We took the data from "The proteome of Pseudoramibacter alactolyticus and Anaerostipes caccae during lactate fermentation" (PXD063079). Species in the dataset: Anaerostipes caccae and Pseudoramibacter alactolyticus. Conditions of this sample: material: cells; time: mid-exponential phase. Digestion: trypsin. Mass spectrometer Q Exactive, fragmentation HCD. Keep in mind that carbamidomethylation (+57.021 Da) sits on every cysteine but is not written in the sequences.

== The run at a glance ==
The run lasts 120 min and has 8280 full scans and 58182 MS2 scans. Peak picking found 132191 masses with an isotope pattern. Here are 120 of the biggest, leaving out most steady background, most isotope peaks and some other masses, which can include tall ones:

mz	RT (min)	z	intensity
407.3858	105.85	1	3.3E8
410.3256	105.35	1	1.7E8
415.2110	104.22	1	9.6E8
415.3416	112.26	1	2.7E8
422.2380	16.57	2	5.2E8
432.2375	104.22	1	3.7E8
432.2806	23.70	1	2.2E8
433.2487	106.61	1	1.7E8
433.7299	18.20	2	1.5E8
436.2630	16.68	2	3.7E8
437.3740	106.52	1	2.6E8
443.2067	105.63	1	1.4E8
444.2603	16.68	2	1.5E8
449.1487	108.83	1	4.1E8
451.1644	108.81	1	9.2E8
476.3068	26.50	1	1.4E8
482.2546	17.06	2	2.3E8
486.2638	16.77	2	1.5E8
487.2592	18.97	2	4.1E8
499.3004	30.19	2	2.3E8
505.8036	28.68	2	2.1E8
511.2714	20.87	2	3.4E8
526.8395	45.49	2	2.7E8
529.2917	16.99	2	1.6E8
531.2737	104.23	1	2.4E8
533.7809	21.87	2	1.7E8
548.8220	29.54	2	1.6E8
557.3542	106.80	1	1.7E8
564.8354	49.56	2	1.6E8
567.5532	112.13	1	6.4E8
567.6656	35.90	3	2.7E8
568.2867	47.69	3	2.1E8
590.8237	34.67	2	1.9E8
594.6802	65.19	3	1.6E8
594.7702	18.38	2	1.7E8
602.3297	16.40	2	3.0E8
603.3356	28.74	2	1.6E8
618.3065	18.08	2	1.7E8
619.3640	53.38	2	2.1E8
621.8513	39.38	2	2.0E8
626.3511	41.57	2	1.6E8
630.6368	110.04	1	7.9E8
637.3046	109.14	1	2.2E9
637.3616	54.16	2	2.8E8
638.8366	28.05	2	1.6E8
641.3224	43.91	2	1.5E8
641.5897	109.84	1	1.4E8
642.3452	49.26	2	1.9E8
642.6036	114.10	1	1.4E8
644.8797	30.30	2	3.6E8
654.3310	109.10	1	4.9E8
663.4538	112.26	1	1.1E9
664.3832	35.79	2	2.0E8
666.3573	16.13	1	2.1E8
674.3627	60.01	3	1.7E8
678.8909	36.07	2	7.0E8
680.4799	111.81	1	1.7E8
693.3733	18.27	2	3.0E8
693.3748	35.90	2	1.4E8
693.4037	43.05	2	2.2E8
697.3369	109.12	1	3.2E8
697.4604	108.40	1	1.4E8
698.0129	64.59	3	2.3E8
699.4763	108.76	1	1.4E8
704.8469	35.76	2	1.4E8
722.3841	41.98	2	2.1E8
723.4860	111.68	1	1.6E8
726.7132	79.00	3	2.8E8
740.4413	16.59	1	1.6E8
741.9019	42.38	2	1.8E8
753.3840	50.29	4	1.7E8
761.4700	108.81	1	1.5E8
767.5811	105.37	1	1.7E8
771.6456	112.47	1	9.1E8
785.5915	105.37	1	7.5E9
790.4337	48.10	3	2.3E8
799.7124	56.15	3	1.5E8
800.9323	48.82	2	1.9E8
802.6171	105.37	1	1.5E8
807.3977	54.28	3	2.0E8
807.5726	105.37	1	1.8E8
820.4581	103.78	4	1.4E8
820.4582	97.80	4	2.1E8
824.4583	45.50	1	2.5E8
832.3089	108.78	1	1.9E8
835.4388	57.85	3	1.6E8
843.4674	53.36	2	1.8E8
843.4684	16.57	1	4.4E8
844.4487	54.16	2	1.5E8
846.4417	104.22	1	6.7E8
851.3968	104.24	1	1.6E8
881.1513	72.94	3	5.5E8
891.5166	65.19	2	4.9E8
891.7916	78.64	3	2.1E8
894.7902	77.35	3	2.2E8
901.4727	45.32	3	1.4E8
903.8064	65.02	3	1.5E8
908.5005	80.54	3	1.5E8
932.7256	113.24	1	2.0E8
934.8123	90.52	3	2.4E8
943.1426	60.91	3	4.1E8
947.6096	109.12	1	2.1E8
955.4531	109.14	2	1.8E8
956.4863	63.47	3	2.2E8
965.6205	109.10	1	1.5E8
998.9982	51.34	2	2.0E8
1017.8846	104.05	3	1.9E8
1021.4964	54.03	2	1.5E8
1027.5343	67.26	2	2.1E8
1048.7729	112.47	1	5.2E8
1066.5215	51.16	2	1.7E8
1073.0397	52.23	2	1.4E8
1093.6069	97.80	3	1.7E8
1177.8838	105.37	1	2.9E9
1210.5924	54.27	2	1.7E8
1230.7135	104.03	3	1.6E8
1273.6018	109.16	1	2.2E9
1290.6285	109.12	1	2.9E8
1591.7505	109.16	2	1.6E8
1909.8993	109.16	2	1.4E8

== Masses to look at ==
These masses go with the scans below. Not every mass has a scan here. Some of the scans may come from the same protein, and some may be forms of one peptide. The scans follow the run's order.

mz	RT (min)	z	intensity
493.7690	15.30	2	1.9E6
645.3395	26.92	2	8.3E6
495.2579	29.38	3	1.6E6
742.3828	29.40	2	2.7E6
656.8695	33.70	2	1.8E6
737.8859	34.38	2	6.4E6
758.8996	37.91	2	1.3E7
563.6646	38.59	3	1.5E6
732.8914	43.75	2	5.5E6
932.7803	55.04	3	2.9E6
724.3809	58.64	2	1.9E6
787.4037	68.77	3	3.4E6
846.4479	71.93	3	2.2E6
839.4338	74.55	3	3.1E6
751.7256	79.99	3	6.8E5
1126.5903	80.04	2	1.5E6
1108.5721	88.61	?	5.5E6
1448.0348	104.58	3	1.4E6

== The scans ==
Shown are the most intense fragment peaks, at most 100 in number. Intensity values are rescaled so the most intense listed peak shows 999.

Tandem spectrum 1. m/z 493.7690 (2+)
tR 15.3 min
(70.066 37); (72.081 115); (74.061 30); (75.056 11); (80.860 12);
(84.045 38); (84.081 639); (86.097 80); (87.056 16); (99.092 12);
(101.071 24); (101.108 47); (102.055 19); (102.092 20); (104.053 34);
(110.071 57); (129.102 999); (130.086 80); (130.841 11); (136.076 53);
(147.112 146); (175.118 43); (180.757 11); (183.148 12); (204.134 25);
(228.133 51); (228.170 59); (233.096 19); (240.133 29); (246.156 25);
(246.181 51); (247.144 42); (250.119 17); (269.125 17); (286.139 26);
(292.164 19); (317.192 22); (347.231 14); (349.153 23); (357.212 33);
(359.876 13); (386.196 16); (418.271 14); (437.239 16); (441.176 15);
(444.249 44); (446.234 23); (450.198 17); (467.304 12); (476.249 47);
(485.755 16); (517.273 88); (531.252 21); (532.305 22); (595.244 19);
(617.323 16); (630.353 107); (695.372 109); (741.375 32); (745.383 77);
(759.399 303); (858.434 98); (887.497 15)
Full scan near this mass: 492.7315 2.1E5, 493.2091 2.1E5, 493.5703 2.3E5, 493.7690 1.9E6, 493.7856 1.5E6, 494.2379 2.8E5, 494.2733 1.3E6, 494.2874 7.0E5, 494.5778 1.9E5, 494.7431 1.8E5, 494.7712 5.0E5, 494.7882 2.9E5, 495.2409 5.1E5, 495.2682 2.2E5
Peak annotations: 147.112 y1 +K | 246.181 y2 +V | 347.231 y3 +T | 418.271 y4 +A | 532.305 y5 +N | 695.372 y6 +Y | 858.434 y7 +Y | 292.164 b2 +KY | 129.102 y1-18 | 130.086 y1-17 | 101.108 a1 | 72.081 Imm-V | 74.061 Imm-T | 84.081 Imm-K-17 | 87.056 Imm-N | 136.076 Imm-Y
Proposed peptides:
1. KYYNATVK [99%]
From: LemA family protein (HMP0721_0294, E6ME61)
Further peaks fit a co-eluting peptide: VKELAEAAR, 2+, precursor 493.79. Ions: 175.118 y1 | 228.170 b2 | 246.156 y2 | 317.192 y3 | 357.212 b3 | 446.234 y4 | 517.273 y5 | 630.353 y6 | 759.399 y7 | 887.497 y8

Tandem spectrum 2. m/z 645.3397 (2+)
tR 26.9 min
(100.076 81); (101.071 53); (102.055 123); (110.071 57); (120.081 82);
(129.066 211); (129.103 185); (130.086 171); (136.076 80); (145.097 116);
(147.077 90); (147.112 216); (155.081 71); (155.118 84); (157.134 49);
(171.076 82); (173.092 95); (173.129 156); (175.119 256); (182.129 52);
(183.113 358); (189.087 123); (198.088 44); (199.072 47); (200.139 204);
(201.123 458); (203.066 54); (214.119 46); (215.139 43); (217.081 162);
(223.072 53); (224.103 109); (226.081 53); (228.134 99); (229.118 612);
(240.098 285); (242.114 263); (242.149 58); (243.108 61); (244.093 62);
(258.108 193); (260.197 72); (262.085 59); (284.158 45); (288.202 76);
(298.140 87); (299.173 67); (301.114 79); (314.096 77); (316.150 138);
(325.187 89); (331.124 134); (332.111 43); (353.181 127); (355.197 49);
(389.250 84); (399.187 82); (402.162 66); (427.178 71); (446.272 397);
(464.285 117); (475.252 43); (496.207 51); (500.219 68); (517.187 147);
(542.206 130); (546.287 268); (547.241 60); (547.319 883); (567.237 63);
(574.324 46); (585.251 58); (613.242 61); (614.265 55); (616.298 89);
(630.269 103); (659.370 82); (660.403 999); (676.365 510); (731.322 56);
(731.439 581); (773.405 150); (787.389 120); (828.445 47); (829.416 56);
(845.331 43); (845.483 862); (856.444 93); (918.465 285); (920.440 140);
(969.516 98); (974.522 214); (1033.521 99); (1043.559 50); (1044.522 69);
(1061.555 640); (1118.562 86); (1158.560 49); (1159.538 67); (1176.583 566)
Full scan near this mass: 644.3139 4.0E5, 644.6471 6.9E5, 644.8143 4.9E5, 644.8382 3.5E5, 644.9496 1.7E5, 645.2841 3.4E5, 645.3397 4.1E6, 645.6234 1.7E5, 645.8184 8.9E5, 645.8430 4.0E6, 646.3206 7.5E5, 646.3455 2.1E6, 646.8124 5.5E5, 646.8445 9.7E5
Peak annotations: 175.119 y1 +R | 288.202 y2 +L | 389.250 y3 +T | 446.272 y4 +G | 547.319 y5 +T | 660.403 y6 +L | 731.439 y7 +A | 845.483 y8 +N | 974.522 y9 +E | 1061.555 y10 +S | 1176.583 y11 +D | 229.118 b2 +ID | 316.150 b3 +S | 630.269 b6 +ENA | 1044.522 y10-17 | 298.140 b3-18 | 427.178 b4-18 | 542.206 b5-17 | 613.242 b6-17 | 201.123 a2 | 189.087 SE-28 internal | 199.072 SE-18 internal | 203.066 DS internal | 215.139 LT internal | 217.081 SE internal | 226.081 EN-18 internal | 244.093 EN internal | 299.173 NAL internal | 314.096 DSE-18 internal | 331.124 SEN internal | 332.111 DSE internal | 402.162 SENA internal | 102.055 Imm-E
Proposed peptides:
1. IDSENALTGTLR [99%]
From: LemA family protein (HMP0721_0294, E6ME61)

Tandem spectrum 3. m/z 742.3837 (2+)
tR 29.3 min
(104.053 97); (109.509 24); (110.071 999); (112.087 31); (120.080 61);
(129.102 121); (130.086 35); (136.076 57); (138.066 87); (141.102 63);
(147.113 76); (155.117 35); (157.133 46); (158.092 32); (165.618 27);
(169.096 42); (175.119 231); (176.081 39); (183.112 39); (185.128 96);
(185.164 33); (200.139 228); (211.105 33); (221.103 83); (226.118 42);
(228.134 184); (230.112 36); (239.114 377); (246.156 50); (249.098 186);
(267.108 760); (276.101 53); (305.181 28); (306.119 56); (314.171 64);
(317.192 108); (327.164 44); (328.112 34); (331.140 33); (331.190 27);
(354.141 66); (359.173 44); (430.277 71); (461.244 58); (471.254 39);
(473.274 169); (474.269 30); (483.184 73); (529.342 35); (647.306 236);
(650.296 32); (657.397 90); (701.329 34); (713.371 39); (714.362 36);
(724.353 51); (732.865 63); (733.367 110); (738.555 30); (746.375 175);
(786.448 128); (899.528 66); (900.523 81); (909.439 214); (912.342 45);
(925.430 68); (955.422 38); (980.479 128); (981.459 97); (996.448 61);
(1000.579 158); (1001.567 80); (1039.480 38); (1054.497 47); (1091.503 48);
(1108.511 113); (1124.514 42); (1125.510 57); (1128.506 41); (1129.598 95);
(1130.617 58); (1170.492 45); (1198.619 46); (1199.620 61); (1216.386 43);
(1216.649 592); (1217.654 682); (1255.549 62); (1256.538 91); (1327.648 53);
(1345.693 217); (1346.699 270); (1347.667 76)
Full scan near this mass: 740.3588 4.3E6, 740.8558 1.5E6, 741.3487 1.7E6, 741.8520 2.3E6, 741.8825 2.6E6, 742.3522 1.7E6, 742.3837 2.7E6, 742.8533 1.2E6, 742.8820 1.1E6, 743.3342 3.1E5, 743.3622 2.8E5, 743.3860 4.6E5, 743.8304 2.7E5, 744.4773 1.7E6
Peak annotations: 175.119 y1 +R | 246.156 y2 +A | 317.192 y3 +A | 430.277 y4 +I | 529.342 y5 +V | 657.397 y6 +Q | 786.448 y7 +E | 899.528 y8 +L | 1000.579 y9 +T | 1216.649 y11 +SE | 1345.693 y12 +E | 267.108 b2 +HE | 354.141 b3 +S | 483.184 b4 +E | 158.092 y1-17 | 1199.620 y11-17 | 249.098 b2-18 | 239.114 a2 | 732.865 precursor-18^2 | 733.367 precursor-17^2 | 157.133 IA-28 internal | 185.128 IA internal | 200.139 QV-28 internal | 228.134 QV internal | 110.071 Imm-H | 112.087 Imm-R-17 | 1217.654 y11 isotope | 1346.699 y12 isotope
Proposed peptides:
1. HESETLEQVIAAR picked at isotope +1 [99%]
From: LemA family protein (HMP0721_0294, E6ME61)

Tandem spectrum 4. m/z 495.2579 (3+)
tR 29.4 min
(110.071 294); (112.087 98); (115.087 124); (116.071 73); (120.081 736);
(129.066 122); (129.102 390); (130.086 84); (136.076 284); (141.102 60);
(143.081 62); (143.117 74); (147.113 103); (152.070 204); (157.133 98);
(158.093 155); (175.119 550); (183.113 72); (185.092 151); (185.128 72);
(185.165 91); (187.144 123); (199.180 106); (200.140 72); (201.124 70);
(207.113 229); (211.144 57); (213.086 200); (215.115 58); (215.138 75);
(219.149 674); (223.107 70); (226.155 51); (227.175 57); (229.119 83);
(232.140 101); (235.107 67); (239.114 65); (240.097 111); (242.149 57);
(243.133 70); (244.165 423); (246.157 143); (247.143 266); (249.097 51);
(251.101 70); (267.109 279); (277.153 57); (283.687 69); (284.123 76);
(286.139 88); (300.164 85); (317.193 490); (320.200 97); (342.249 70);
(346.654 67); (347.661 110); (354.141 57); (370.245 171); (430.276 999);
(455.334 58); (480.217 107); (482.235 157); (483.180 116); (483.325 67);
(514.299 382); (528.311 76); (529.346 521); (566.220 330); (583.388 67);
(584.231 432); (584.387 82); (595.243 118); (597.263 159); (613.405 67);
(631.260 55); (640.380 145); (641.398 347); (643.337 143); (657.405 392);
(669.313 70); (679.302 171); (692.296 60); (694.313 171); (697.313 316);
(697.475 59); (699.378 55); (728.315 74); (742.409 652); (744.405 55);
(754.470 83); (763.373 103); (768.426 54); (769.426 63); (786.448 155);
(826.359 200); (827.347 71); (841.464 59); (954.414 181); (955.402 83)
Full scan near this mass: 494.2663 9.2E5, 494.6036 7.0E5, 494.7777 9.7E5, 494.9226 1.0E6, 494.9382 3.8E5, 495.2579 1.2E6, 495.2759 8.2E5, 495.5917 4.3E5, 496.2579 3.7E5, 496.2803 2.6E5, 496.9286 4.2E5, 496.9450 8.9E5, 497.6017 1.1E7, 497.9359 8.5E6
Peak annotations: 175.119 y1 +R | 246.157 y2 +A | 317.193 y3 +A | 430.276 y4 +I | 529.346 y5 +V | 657.405 y6 +Q | 786.448 y7 +E | 267.109 b2 +HE | 354.141 b3 +S | 483.180 b4 +E | 584.231 b5 +T | 697.313 b6 +L | 826.359 b7 +E | 954.414 b8 +Q | 158.093 y1-17 | 300.164 y3-17 | 640.380 y6-17 | 769.426 y7-17 | 249.097 b2-18 | 566.220 b5-18 | 679.302 b6-18 | 239.114 a2 | 110.071 Imm-H | 112.087 Imm-R-17
Proposed peptides:
1. HESETLEQVIAAR picked at isotope +1 [99%]
From: LemA family protein (HMP0721_0294, E6ME61)

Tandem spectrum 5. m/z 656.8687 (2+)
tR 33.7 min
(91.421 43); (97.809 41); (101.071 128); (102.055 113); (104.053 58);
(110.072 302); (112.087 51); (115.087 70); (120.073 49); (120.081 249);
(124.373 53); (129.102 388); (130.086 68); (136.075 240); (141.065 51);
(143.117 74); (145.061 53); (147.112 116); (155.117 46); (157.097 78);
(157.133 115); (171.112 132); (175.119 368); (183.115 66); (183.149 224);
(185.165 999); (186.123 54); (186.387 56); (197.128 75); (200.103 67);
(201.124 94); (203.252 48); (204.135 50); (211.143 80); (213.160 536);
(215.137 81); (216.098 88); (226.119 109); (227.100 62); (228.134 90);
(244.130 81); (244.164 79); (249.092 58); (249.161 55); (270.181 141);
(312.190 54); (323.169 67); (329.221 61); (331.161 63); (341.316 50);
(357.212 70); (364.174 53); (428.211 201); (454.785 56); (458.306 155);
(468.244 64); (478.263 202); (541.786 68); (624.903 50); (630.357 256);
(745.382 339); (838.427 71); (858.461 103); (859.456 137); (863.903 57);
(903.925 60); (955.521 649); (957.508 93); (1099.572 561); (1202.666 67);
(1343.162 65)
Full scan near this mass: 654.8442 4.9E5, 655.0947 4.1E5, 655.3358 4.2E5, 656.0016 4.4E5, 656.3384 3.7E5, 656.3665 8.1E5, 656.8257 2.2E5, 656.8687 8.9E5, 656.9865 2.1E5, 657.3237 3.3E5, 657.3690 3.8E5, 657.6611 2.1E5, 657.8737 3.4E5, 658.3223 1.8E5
Peak annotations: 175.119 y1 +R | 458.306 y4 +VIA | 630.357 y6 +GD | 745.382 y7 +D | 858.461 y8 +L | 955.521 y9 +P | 478.263 y9^2 | 1099.572 y11 +GS | 213.160 b2 +LV | 270.181 b3 +G | 357.212 b4 +S | 185.165 a2 | 129.102 VG-28 internal | 145.061 GS internal | 157.097 VG internal | 183.149 PL-28 internal | 211.143 PL internal | 226.119 VGS-18 internal | 244.130 VGS internal | 112.087 Imm-R-17
Proposed peptides:
1. LVGSPLDGDVIAR picked at isotope +1 [99%]
From: Glycerol-3-phosphate dehydrogenase (HMP0721_0322, E6ME89)

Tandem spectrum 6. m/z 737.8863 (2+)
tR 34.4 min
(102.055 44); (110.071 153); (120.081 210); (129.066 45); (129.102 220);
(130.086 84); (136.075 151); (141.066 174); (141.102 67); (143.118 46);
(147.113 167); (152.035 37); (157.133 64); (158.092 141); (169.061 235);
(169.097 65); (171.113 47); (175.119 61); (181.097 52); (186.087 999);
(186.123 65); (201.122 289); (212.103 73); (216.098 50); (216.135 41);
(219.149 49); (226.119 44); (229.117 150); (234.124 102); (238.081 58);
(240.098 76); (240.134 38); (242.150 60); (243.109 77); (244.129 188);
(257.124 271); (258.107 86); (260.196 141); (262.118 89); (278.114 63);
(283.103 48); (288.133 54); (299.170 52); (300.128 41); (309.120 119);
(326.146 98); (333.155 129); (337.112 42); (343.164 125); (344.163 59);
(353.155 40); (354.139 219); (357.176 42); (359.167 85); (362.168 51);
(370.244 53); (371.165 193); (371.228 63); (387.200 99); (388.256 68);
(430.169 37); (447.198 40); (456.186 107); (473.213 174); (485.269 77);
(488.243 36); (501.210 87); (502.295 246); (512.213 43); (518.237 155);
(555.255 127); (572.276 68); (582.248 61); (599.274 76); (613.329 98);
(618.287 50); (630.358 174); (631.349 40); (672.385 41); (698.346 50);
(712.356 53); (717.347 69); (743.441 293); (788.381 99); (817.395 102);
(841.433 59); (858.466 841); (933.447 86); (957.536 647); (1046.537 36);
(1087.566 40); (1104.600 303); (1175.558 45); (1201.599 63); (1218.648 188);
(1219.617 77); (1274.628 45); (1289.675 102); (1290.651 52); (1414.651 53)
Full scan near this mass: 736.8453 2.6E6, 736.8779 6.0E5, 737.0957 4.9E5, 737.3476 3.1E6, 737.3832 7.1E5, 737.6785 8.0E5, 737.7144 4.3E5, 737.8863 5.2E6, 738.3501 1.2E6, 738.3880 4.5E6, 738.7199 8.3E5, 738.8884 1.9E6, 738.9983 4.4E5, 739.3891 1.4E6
Peak annotations: 147.113 y1 +K | 260.196 y2 +L | 388.256 y3 +Q | 502.295 y4 +N | 630.358 y5 +Q | 743.441 y6 +L | 858.466 y7 +D | 957.536 y8 +V | 1104.600 y9 +F | 1218.648 y10 +N | 1289.675 y11 +A | 186.087 b2 +AN | 257.124 b3 +A | 371.165 b4 +N | 518.237 b5 +F | 129.102 y1-18 | 130.086 y1-17 | 370.244 y3-18 | 371.228 y3-17 | 485.269 y4-17 | 613.329 y5-17 | 841.433 y7-17 | 1087.566 y9-17 | 169.061 b2-17 | 240.098 b3-17 | 353.155 b4-18 | 354.139 b4-17 | 501.210 b5-17 | 158.092 a2 | 201.122 DL-28 internal | 229.117 DL internal | 234.124 NF-28 internal | 242.150 LQ internal | 243.109 QN internal | 262.118 NF internal | 300.128 NAN internal | 333.155 ANF internal | 357.176 DLQ internal | 362.168 FVD internal | 447.198 NANF internal | 120.081 Imm-F
Proposed peptides:
1. ANANFVDLQNQLK [99%]
From: LemA family protein (HMP0721_0294, E6ME61)

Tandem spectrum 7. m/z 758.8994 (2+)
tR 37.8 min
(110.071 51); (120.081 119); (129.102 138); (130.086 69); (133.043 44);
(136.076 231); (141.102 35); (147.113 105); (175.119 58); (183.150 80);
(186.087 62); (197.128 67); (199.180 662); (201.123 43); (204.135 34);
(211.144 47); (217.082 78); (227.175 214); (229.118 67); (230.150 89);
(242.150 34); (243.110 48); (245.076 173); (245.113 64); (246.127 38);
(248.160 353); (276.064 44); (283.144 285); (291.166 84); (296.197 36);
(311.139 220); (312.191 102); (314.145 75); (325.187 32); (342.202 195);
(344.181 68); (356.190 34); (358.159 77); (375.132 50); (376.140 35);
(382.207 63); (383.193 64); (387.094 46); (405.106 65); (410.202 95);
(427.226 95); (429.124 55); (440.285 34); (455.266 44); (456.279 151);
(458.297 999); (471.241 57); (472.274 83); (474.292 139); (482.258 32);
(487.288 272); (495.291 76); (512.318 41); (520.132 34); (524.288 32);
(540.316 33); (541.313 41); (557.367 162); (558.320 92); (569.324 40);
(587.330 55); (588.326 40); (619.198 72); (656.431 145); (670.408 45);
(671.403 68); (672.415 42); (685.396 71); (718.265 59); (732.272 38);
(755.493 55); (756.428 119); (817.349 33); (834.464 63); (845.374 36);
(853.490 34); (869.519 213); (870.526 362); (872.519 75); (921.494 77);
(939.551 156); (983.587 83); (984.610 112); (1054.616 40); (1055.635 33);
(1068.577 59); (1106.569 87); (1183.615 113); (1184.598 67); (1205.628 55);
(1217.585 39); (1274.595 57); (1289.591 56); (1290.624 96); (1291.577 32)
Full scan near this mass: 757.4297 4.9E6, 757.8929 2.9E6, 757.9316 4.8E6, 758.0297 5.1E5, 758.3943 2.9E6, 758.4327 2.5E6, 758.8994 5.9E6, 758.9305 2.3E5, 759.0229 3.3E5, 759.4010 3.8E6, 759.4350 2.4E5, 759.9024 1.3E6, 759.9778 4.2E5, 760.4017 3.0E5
Peak annotations: 147.113 y1 +K | 204.135 y2 +G | 291.166 y3 +S | 487.288 y5 +PV | 558.320 y6 +A | 671.403 y7 +L | 834.464 y8 +Y | 921.494 y9 +S | 1106.569 y11 +GQ | 1205.628 y12 +V | 311.139 b2 +YF | 410.202 b3 +V | 845.374 b7 | 129.102 y1-18 | 130.086 y1-17 | 540.316 y6-18 | 283.144 a2 | 382.207 a3 | 120.081 Imm-F | 136.076 Imm-Y
Proposed peptides:
1. YFVGQSYLAPVSGK picked at isotope +1 [99%]
From: Cupin domain protein (HMP0721_2383, E6MK47)

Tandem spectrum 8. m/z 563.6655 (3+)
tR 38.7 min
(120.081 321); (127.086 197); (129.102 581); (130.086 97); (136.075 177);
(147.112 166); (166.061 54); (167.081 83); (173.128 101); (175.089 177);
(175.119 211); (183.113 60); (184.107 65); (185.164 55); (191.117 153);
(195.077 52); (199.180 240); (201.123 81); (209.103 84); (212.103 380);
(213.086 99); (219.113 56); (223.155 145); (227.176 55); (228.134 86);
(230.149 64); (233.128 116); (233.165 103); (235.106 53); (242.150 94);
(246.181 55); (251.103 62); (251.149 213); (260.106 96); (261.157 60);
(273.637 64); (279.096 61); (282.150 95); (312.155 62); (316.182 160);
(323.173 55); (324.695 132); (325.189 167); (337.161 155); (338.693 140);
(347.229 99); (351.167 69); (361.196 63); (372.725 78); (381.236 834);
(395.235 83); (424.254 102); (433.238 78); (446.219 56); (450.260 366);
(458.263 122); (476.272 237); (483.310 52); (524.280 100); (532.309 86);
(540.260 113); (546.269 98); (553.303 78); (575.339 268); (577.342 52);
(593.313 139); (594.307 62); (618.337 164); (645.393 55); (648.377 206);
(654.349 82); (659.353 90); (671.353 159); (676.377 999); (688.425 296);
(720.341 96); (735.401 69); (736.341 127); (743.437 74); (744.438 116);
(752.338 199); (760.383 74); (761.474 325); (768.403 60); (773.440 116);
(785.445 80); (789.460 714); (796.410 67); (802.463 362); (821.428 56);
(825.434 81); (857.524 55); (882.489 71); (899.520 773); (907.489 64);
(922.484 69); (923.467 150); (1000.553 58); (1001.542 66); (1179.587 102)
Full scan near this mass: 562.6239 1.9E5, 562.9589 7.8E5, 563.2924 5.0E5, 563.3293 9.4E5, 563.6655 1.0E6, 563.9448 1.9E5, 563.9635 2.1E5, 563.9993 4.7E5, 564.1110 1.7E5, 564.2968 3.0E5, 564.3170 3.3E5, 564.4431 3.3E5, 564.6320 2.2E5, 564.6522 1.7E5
Peak annotations: 147.112 y1 +K | 246.181 y2 +V | 347.229 y3 +T | 476.272 y4 +E | 575.339 y5 +V | 688.425 y6 +L | 802.463 y7 +N | 899.520 y8 +P | 450.260 y8^2 | 282.150 b4^2 | 676.377 b5 +L | 338.693 b5^2 | 789.460 b6 +I | 395.235 b6^2 | 1000.553 b8 +PN | 129.102 y1-18 | 130.086 y1-17 | 458.263 y4-18 | 785.445 y7-17 | 882.489 y8-17 | 546.269 b4-17 | 273.637 b4-17^2 | 659.353 b5-17 | 325.189 IPN internal | 424.254 PNLV internal | 654.349 PNLVET internal | 136.075 Imm-Y
Proposed peptides:
1. KRYDLIPNLVETVK picked at isotope +1 [99%]
From: LemA family protein (HMP0721_0294, E6ME61)

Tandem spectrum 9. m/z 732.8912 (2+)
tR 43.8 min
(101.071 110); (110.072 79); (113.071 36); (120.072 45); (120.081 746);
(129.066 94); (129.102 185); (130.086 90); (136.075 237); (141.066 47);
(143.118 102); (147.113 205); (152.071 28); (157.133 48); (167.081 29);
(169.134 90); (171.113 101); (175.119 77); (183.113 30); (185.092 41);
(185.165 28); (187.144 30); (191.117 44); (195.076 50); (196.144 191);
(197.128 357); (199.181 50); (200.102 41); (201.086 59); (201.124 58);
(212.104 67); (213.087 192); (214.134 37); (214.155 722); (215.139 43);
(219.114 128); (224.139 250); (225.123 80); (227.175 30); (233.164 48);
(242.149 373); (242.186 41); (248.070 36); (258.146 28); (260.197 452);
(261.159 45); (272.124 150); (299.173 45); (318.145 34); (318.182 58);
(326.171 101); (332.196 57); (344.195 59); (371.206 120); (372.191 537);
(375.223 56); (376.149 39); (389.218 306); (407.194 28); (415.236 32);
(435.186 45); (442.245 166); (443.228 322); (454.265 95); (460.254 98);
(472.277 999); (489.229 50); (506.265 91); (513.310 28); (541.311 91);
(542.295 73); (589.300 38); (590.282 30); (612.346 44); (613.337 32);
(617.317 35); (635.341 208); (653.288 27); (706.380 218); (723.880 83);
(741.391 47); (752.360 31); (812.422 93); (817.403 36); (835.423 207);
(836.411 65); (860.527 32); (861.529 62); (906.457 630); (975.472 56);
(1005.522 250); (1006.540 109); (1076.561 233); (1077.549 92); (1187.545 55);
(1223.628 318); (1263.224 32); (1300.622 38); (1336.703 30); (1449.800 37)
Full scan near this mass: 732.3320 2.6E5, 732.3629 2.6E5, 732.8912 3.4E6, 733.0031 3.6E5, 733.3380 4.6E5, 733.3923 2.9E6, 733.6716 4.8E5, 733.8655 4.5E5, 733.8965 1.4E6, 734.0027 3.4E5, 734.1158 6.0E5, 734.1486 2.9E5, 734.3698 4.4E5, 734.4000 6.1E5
Peak annotations: 147.113 y1 +K | 260.197 y2 +L | 375.223 y3 +D | 472.277 y4 +P | 635.341 y5 +Y | 706.380 y6 +A | 835.423 y7 +E | 906.457 y8 +A | 1005.522 y9 +V | 1076.561 y10 +A | 1223.628 y11 +F | 1336.703 y12 +L | 242.149 b2 +QL | 389.218 b3 +F | 460.254 b4 +A | 129.102 y1-18 | 130.086 y1-17 | 242.186 y2-18 | 454.265 y4-18 | 817.403 y7-18 | 224.139 b2-18 | 225.123 b2-17 | 371.206 b3-18 | 372.191 b3-17 | 442.245 b4-18 | 443.228 b4-17 | 541.311 b5-18 | 542.295 b5-17 | 612.346 b6-18 | 613.337 b6-17 | 741.391 b7-18 | 812.422 b8-18 | 101.071 a1 | 214.155 a2 | 723.880 precursor-18^2 | 143.118 AV-28 internal | 171.113 AV internal | 185.092 PD-28 internal | 191.117 FA-28 internal | 201.086 AE internal | 213.087 PD internal | 219.114 FA internal | 233.164 LF-28 internal | 261.159 LF internal | 272.124 AEA internal | 318.182 FAV internal | 326.171 PDL internal | 332.196 LFA internal | 376.149 YPD internal | 435.186 AEAY internal | 120.081 Imm-F | 136.075 Imm-Y
Proposed peptides:
1. QLFAVAEAYPDLK [99%]
From: LemA family protein (HMP0721_0294, E6ME61)

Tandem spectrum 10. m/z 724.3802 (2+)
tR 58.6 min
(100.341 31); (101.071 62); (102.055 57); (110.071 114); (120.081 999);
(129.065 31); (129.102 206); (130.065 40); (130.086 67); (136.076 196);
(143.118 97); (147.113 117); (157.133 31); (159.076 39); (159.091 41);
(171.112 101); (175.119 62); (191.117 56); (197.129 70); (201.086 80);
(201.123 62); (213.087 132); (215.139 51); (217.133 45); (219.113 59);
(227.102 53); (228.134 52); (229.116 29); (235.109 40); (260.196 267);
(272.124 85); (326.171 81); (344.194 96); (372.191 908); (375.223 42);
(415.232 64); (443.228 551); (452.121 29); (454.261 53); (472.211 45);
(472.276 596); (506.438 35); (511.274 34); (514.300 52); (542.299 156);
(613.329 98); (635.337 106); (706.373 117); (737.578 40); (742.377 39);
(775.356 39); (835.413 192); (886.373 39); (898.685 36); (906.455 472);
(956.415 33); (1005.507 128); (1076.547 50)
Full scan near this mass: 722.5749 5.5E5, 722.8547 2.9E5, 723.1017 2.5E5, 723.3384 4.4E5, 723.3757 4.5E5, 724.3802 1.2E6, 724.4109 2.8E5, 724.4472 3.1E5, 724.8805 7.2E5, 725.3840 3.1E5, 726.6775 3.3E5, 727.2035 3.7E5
Against scan 9, the neutral mass is about 17.02 Da lighter. Recurring here: scan 9's y1, y2, y3, y4, y5, y6, y7 and y8. Shifted by that mass: scan 9's b3 to 372.191, b4 to 443.228.
Peak annotations: 147.113 y1 +K | 260.196 y2 +L | 375.223 y3 +D | 472.276 y4 +P | 635.337 y5 +Y | 706.373 y6 +A | 835.413 y7 +E | 906.455 y8 +A | 372.191 b3 +(pyro)-QLF | 443.228 b4 +A | 542.299 b5 +V | 613.329 b6 +A | 742.377 b7 +E | 129.102 y1-18 | 130.086 y1-17 | 454.261 y4-18 | 197.129 a2 | 344.194 a3 | 415.232 a4 | 514.300 a5 | 143.118 AV-28 internal | 171.112 AV internal | 191.117 FA-28 internal | 201.086 AE internal | 201.123 DL-28 internal | 213.087 PD internal | 219.113 FA internal | 229.116 DL internal | 235.109 AY internal | 272.124 AEA internal | 326.171 PDL internal | 101.071 Imm-Q | 102.055 Imm-E | 120.081 Imm-F | 136.076 Imm-Y
Proposed peptides:
1. (pyro)-QLFAVAEAYPDLK [99%]
From: LemA family protein (HMP0721_0294, E6ME61)

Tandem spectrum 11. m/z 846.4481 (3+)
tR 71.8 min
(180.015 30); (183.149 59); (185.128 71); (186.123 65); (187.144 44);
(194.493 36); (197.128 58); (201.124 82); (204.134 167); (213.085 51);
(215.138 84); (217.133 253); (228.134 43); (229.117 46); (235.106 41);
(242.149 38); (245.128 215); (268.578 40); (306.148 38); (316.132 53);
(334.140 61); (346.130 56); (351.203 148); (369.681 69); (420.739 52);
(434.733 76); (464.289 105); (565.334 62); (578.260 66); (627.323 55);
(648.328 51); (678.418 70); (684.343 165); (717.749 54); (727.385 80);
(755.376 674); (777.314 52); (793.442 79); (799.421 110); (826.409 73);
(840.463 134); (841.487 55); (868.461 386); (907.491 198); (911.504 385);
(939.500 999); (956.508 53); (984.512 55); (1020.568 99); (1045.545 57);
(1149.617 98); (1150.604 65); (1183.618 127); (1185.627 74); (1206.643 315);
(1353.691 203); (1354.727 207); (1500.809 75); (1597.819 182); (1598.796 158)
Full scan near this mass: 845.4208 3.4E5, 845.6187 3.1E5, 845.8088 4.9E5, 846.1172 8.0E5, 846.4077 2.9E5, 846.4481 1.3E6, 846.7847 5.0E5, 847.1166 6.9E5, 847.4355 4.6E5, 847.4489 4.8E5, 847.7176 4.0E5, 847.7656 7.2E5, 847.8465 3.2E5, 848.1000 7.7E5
Peak annotations: 204.134 y2 +GK | 351.203 y3 +F | 464.289 y4 +L | 565.334 y5 +T | 678.418 y6 +L | 793.442 y7 +D | 907.491 y8 +N | 1020.568 y9 +L | 1149.617 y10 +E | 1206.643 y11 +G | 1353.691 y12 +F | 1597.819 y14 +PF | 799.421 y14^2 | 627.323 b6 | 684.343 b7 +G | 755.376 b8 +A | 868.461 b9 +I | 434.733 b9^2 | 939.500 b10 +A | 1183.618 b12 +PF | 186.123 y2-18 | 826.409 y15-17^2 | 369.681 b8-17^2 | 727.385 a8 | 840.463 a9 | 911.504 a10 | 185.128 AI internal | 187.144 LT-28 internal | 197.128 LT-18 internal | 201.124 DL-28 internal | 215.138 LT internal | 217.133 PF-28 internal | 228.134 NL internal | 229.117 DL internal | 242.149 LGA internal | 245.128 PF internal | 334.140 FGE internal | 578.260 PFFGE internal
Proposed peptides:
1. AGRDNLGAIAPFFGELNDLTLFGK picked at isotope +1 [99%]
From: Cupin domain protein (HMP0721_2383, E6MK47)

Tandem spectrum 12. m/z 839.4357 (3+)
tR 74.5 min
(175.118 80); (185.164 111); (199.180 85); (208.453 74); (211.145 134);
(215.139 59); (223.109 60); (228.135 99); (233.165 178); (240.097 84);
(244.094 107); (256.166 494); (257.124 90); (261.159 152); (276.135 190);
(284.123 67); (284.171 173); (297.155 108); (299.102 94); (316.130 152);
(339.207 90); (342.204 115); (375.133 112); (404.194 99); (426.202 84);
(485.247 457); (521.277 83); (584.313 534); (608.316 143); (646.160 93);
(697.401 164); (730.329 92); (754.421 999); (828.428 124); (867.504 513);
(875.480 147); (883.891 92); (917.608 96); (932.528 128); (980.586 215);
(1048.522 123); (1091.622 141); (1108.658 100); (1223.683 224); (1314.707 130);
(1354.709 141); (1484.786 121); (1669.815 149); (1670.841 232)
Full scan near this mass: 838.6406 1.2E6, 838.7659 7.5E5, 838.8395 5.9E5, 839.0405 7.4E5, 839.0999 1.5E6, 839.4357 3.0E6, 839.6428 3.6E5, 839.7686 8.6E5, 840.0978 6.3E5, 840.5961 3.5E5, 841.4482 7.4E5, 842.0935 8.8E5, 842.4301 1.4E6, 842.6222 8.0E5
Peak annotations: 284.171 y2 +HK | 485.247 y5 +GGS | 584.313 y6 +V | 697.401 y7 +I | 754.421 y8 +G | 867.504 y9 +L | 980.586 y10 +L | 1108.658 y11 +Q | 1223.683 y12 +D | 1354.709 y13 +M | 1669.815 y15 +WE | 256.166 b3 +AAL | 1091.622 y11-17 | 828.428 b8-17 | 233.165 LF-28 internal | 244.094 DQ internal | 257.124 QQ internal | 261.159 LF internal | 276.135 FQ internal | 316.130 WE internal | 375.133 MDQ internal | 404.194 FQQ internal
Proposed peptides:
1. AALFQQSVWEMDQLLGIVGGSHK picked at isotope +2 [95%]
From: Glycerol-3-phosphate dehydrogenase (HMP0721_0322, E6ME89)

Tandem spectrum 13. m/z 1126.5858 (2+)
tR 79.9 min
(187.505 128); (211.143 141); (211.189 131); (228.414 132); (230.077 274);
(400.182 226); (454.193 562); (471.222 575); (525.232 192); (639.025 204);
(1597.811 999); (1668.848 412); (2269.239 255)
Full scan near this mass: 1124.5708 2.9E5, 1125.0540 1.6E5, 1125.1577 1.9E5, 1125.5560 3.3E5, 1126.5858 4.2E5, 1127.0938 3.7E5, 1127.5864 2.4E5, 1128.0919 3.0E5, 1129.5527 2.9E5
Peak annotations: 1597.811 y14 | 1668.848 y15 +A | 230.077 b2 +DN | 400.182 b4 +LG | 471.222 b5 +A | 454.193 b5-17
Proposed peptides:
1. DNLGAIAPFFGELNDLTLFGK [90%]
From: Cupin domain protein (HMP0721_2383, E6MK47)

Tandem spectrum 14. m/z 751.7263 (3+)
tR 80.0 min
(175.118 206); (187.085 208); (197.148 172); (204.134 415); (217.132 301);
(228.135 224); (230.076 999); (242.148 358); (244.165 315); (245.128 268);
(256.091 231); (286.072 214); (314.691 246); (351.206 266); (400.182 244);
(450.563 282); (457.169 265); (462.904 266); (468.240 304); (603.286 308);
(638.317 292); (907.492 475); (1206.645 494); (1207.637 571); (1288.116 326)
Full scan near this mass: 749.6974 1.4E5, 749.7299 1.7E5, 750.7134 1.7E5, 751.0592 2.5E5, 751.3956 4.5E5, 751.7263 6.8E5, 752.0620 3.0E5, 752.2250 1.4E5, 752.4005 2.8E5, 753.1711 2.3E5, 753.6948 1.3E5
Peak annotations: 204.134 y2 +GK | 351.206 y3 +F | 907.492 y8 | 1206.645 y11 +GEL | 230.076 b2 +DN | 400.182 b4 +LG | 638.317 b7-17 | 242.148 LGA internal
Proposed peptides:
1. DNLGAIAPFFGELNDLTLFGK picked at isotope +1 [90%]
From: Cupin domain protein (HMP0721_2383, E6MK47)

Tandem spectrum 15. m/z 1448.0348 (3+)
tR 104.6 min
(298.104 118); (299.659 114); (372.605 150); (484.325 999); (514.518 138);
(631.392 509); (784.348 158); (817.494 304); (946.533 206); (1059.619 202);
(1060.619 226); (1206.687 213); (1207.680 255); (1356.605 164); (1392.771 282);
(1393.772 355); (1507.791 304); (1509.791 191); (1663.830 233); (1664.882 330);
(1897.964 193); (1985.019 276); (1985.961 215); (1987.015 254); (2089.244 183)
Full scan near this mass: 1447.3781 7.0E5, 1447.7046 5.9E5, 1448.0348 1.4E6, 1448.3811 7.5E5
Peak annotations: 484.325 y4 | 631.392 y5 +F | 817.494 y7 +SV | 946.533 y8 +E | 1059.619 y9 +L | 1206.687 y10 +F | 1392.771 y11 +W | 1507.791 y12 +D | 1897.964 y16 | 1985.019 y17 +S | 784.348 b6 | 1060.619 y9 isotope | 1207.680 y10 isotope | 1393.772 y11 isotope
Proposed peptides:
1. YYTIDQLSEALDDAELVVCGVSSFGVDWFLESVFPVIR picked at isotope +3 [85%]
2. something else [15%]
From: Glycerol-3-phosphate dehydrogenase (HMP0721_0322, E6ME89)

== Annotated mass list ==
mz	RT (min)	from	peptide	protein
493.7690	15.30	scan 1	KYYNATVK	LemA family protein (E6ME61)
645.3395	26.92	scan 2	IDSENALTGTLR	LemA family protein (E6ME61)
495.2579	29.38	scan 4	HESETLEQVIAAR picked at isotope +1	LemA family protein (E6ME61)
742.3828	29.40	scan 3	HESETLEQVIAAR picked at isotope +1	LemA family protein (E6ME61)
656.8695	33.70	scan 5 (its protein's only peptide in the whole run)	LVGSPLDGDVIAR picked at isotope +1	Glycerol-3-phosphate dehydrogenase (E6ME89) (rests on one peptide)
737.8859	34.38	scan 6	ANANFVDLQNQLK	LemA family protein (E6ME61)
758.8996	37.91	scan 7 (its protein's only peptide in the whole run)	YFVGQSYLAPVSGK picked at isotope +1	Cupin domain protein (E6MK47) (rests on one peptide)
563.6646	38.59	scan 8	KRYDLIPNLVETVK picked at isotope +1	LemA family protein (E6ME61)
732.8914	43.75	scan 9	QLFAVAEAYPDLK	LemA family protein (E6ME61)
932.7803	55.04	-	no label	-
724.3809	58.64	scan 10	(pyro)-QLFAVAEAYPDLK	LemA family protein (E6ME61)
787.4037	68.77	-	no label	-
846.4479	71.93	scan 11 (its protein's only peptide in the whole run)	AGRDNLGAIAPFFGELNDLTLFGK picked at isotope +1	Cupin domain protein (E6MK47) (rests on one peptide)
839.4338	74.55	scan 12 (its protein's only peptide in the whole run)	AALFQQSVWEMDQLLGIVGGSHK picked at isotope +2	Glycerol-3-phosphate dehydrogenase (E6ME89) (rests on one peptide)
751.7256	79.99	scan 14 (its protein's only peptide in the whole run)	DNLGAIAPFFGELNDLTLFGK picked at isotope +1	Cupin domain protein (E6MK47) (rests on one peptide)
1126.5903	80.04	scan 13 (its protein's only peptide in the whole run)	DNLGAIAPFFGELNDLTLFGK	Cupin domain protein (E6MK47) (rests on one peptide)
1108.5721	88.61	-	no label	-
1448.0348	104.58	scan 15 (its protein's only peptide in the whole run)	YYTIDQLSEALDDAELVVCGVSSFGVDWFLESVFPVIR picked at isotope +3	Glycerol-3-phosphate dehydrogenase (E6ME89) (rests on one peptide)

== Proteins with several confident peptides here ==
- Scans 1, 2, 3, 4, 6, 8, 9 and 10: 6 peptides of LemA family protein (HMP0721_0294, E6ME61). These scans cover residues 45-58, 63-75, 90-127 and 138-145 of its 185 residues.
- Scans 5, 12 and 15: 3 peptides of Glycerol-3-phosphate dehydrogenase (HMP0721_0322, E6ME89). These scans cover residues 47-59, 79-116 and 244-266 of its 368 residues.
- Scans 7, 11, 13 and 14: 3 peptides of Cupin domain protein (HMP0721_2383, E6MK47). These scans cover residues 6-29 and 136-149 of its 251 residues.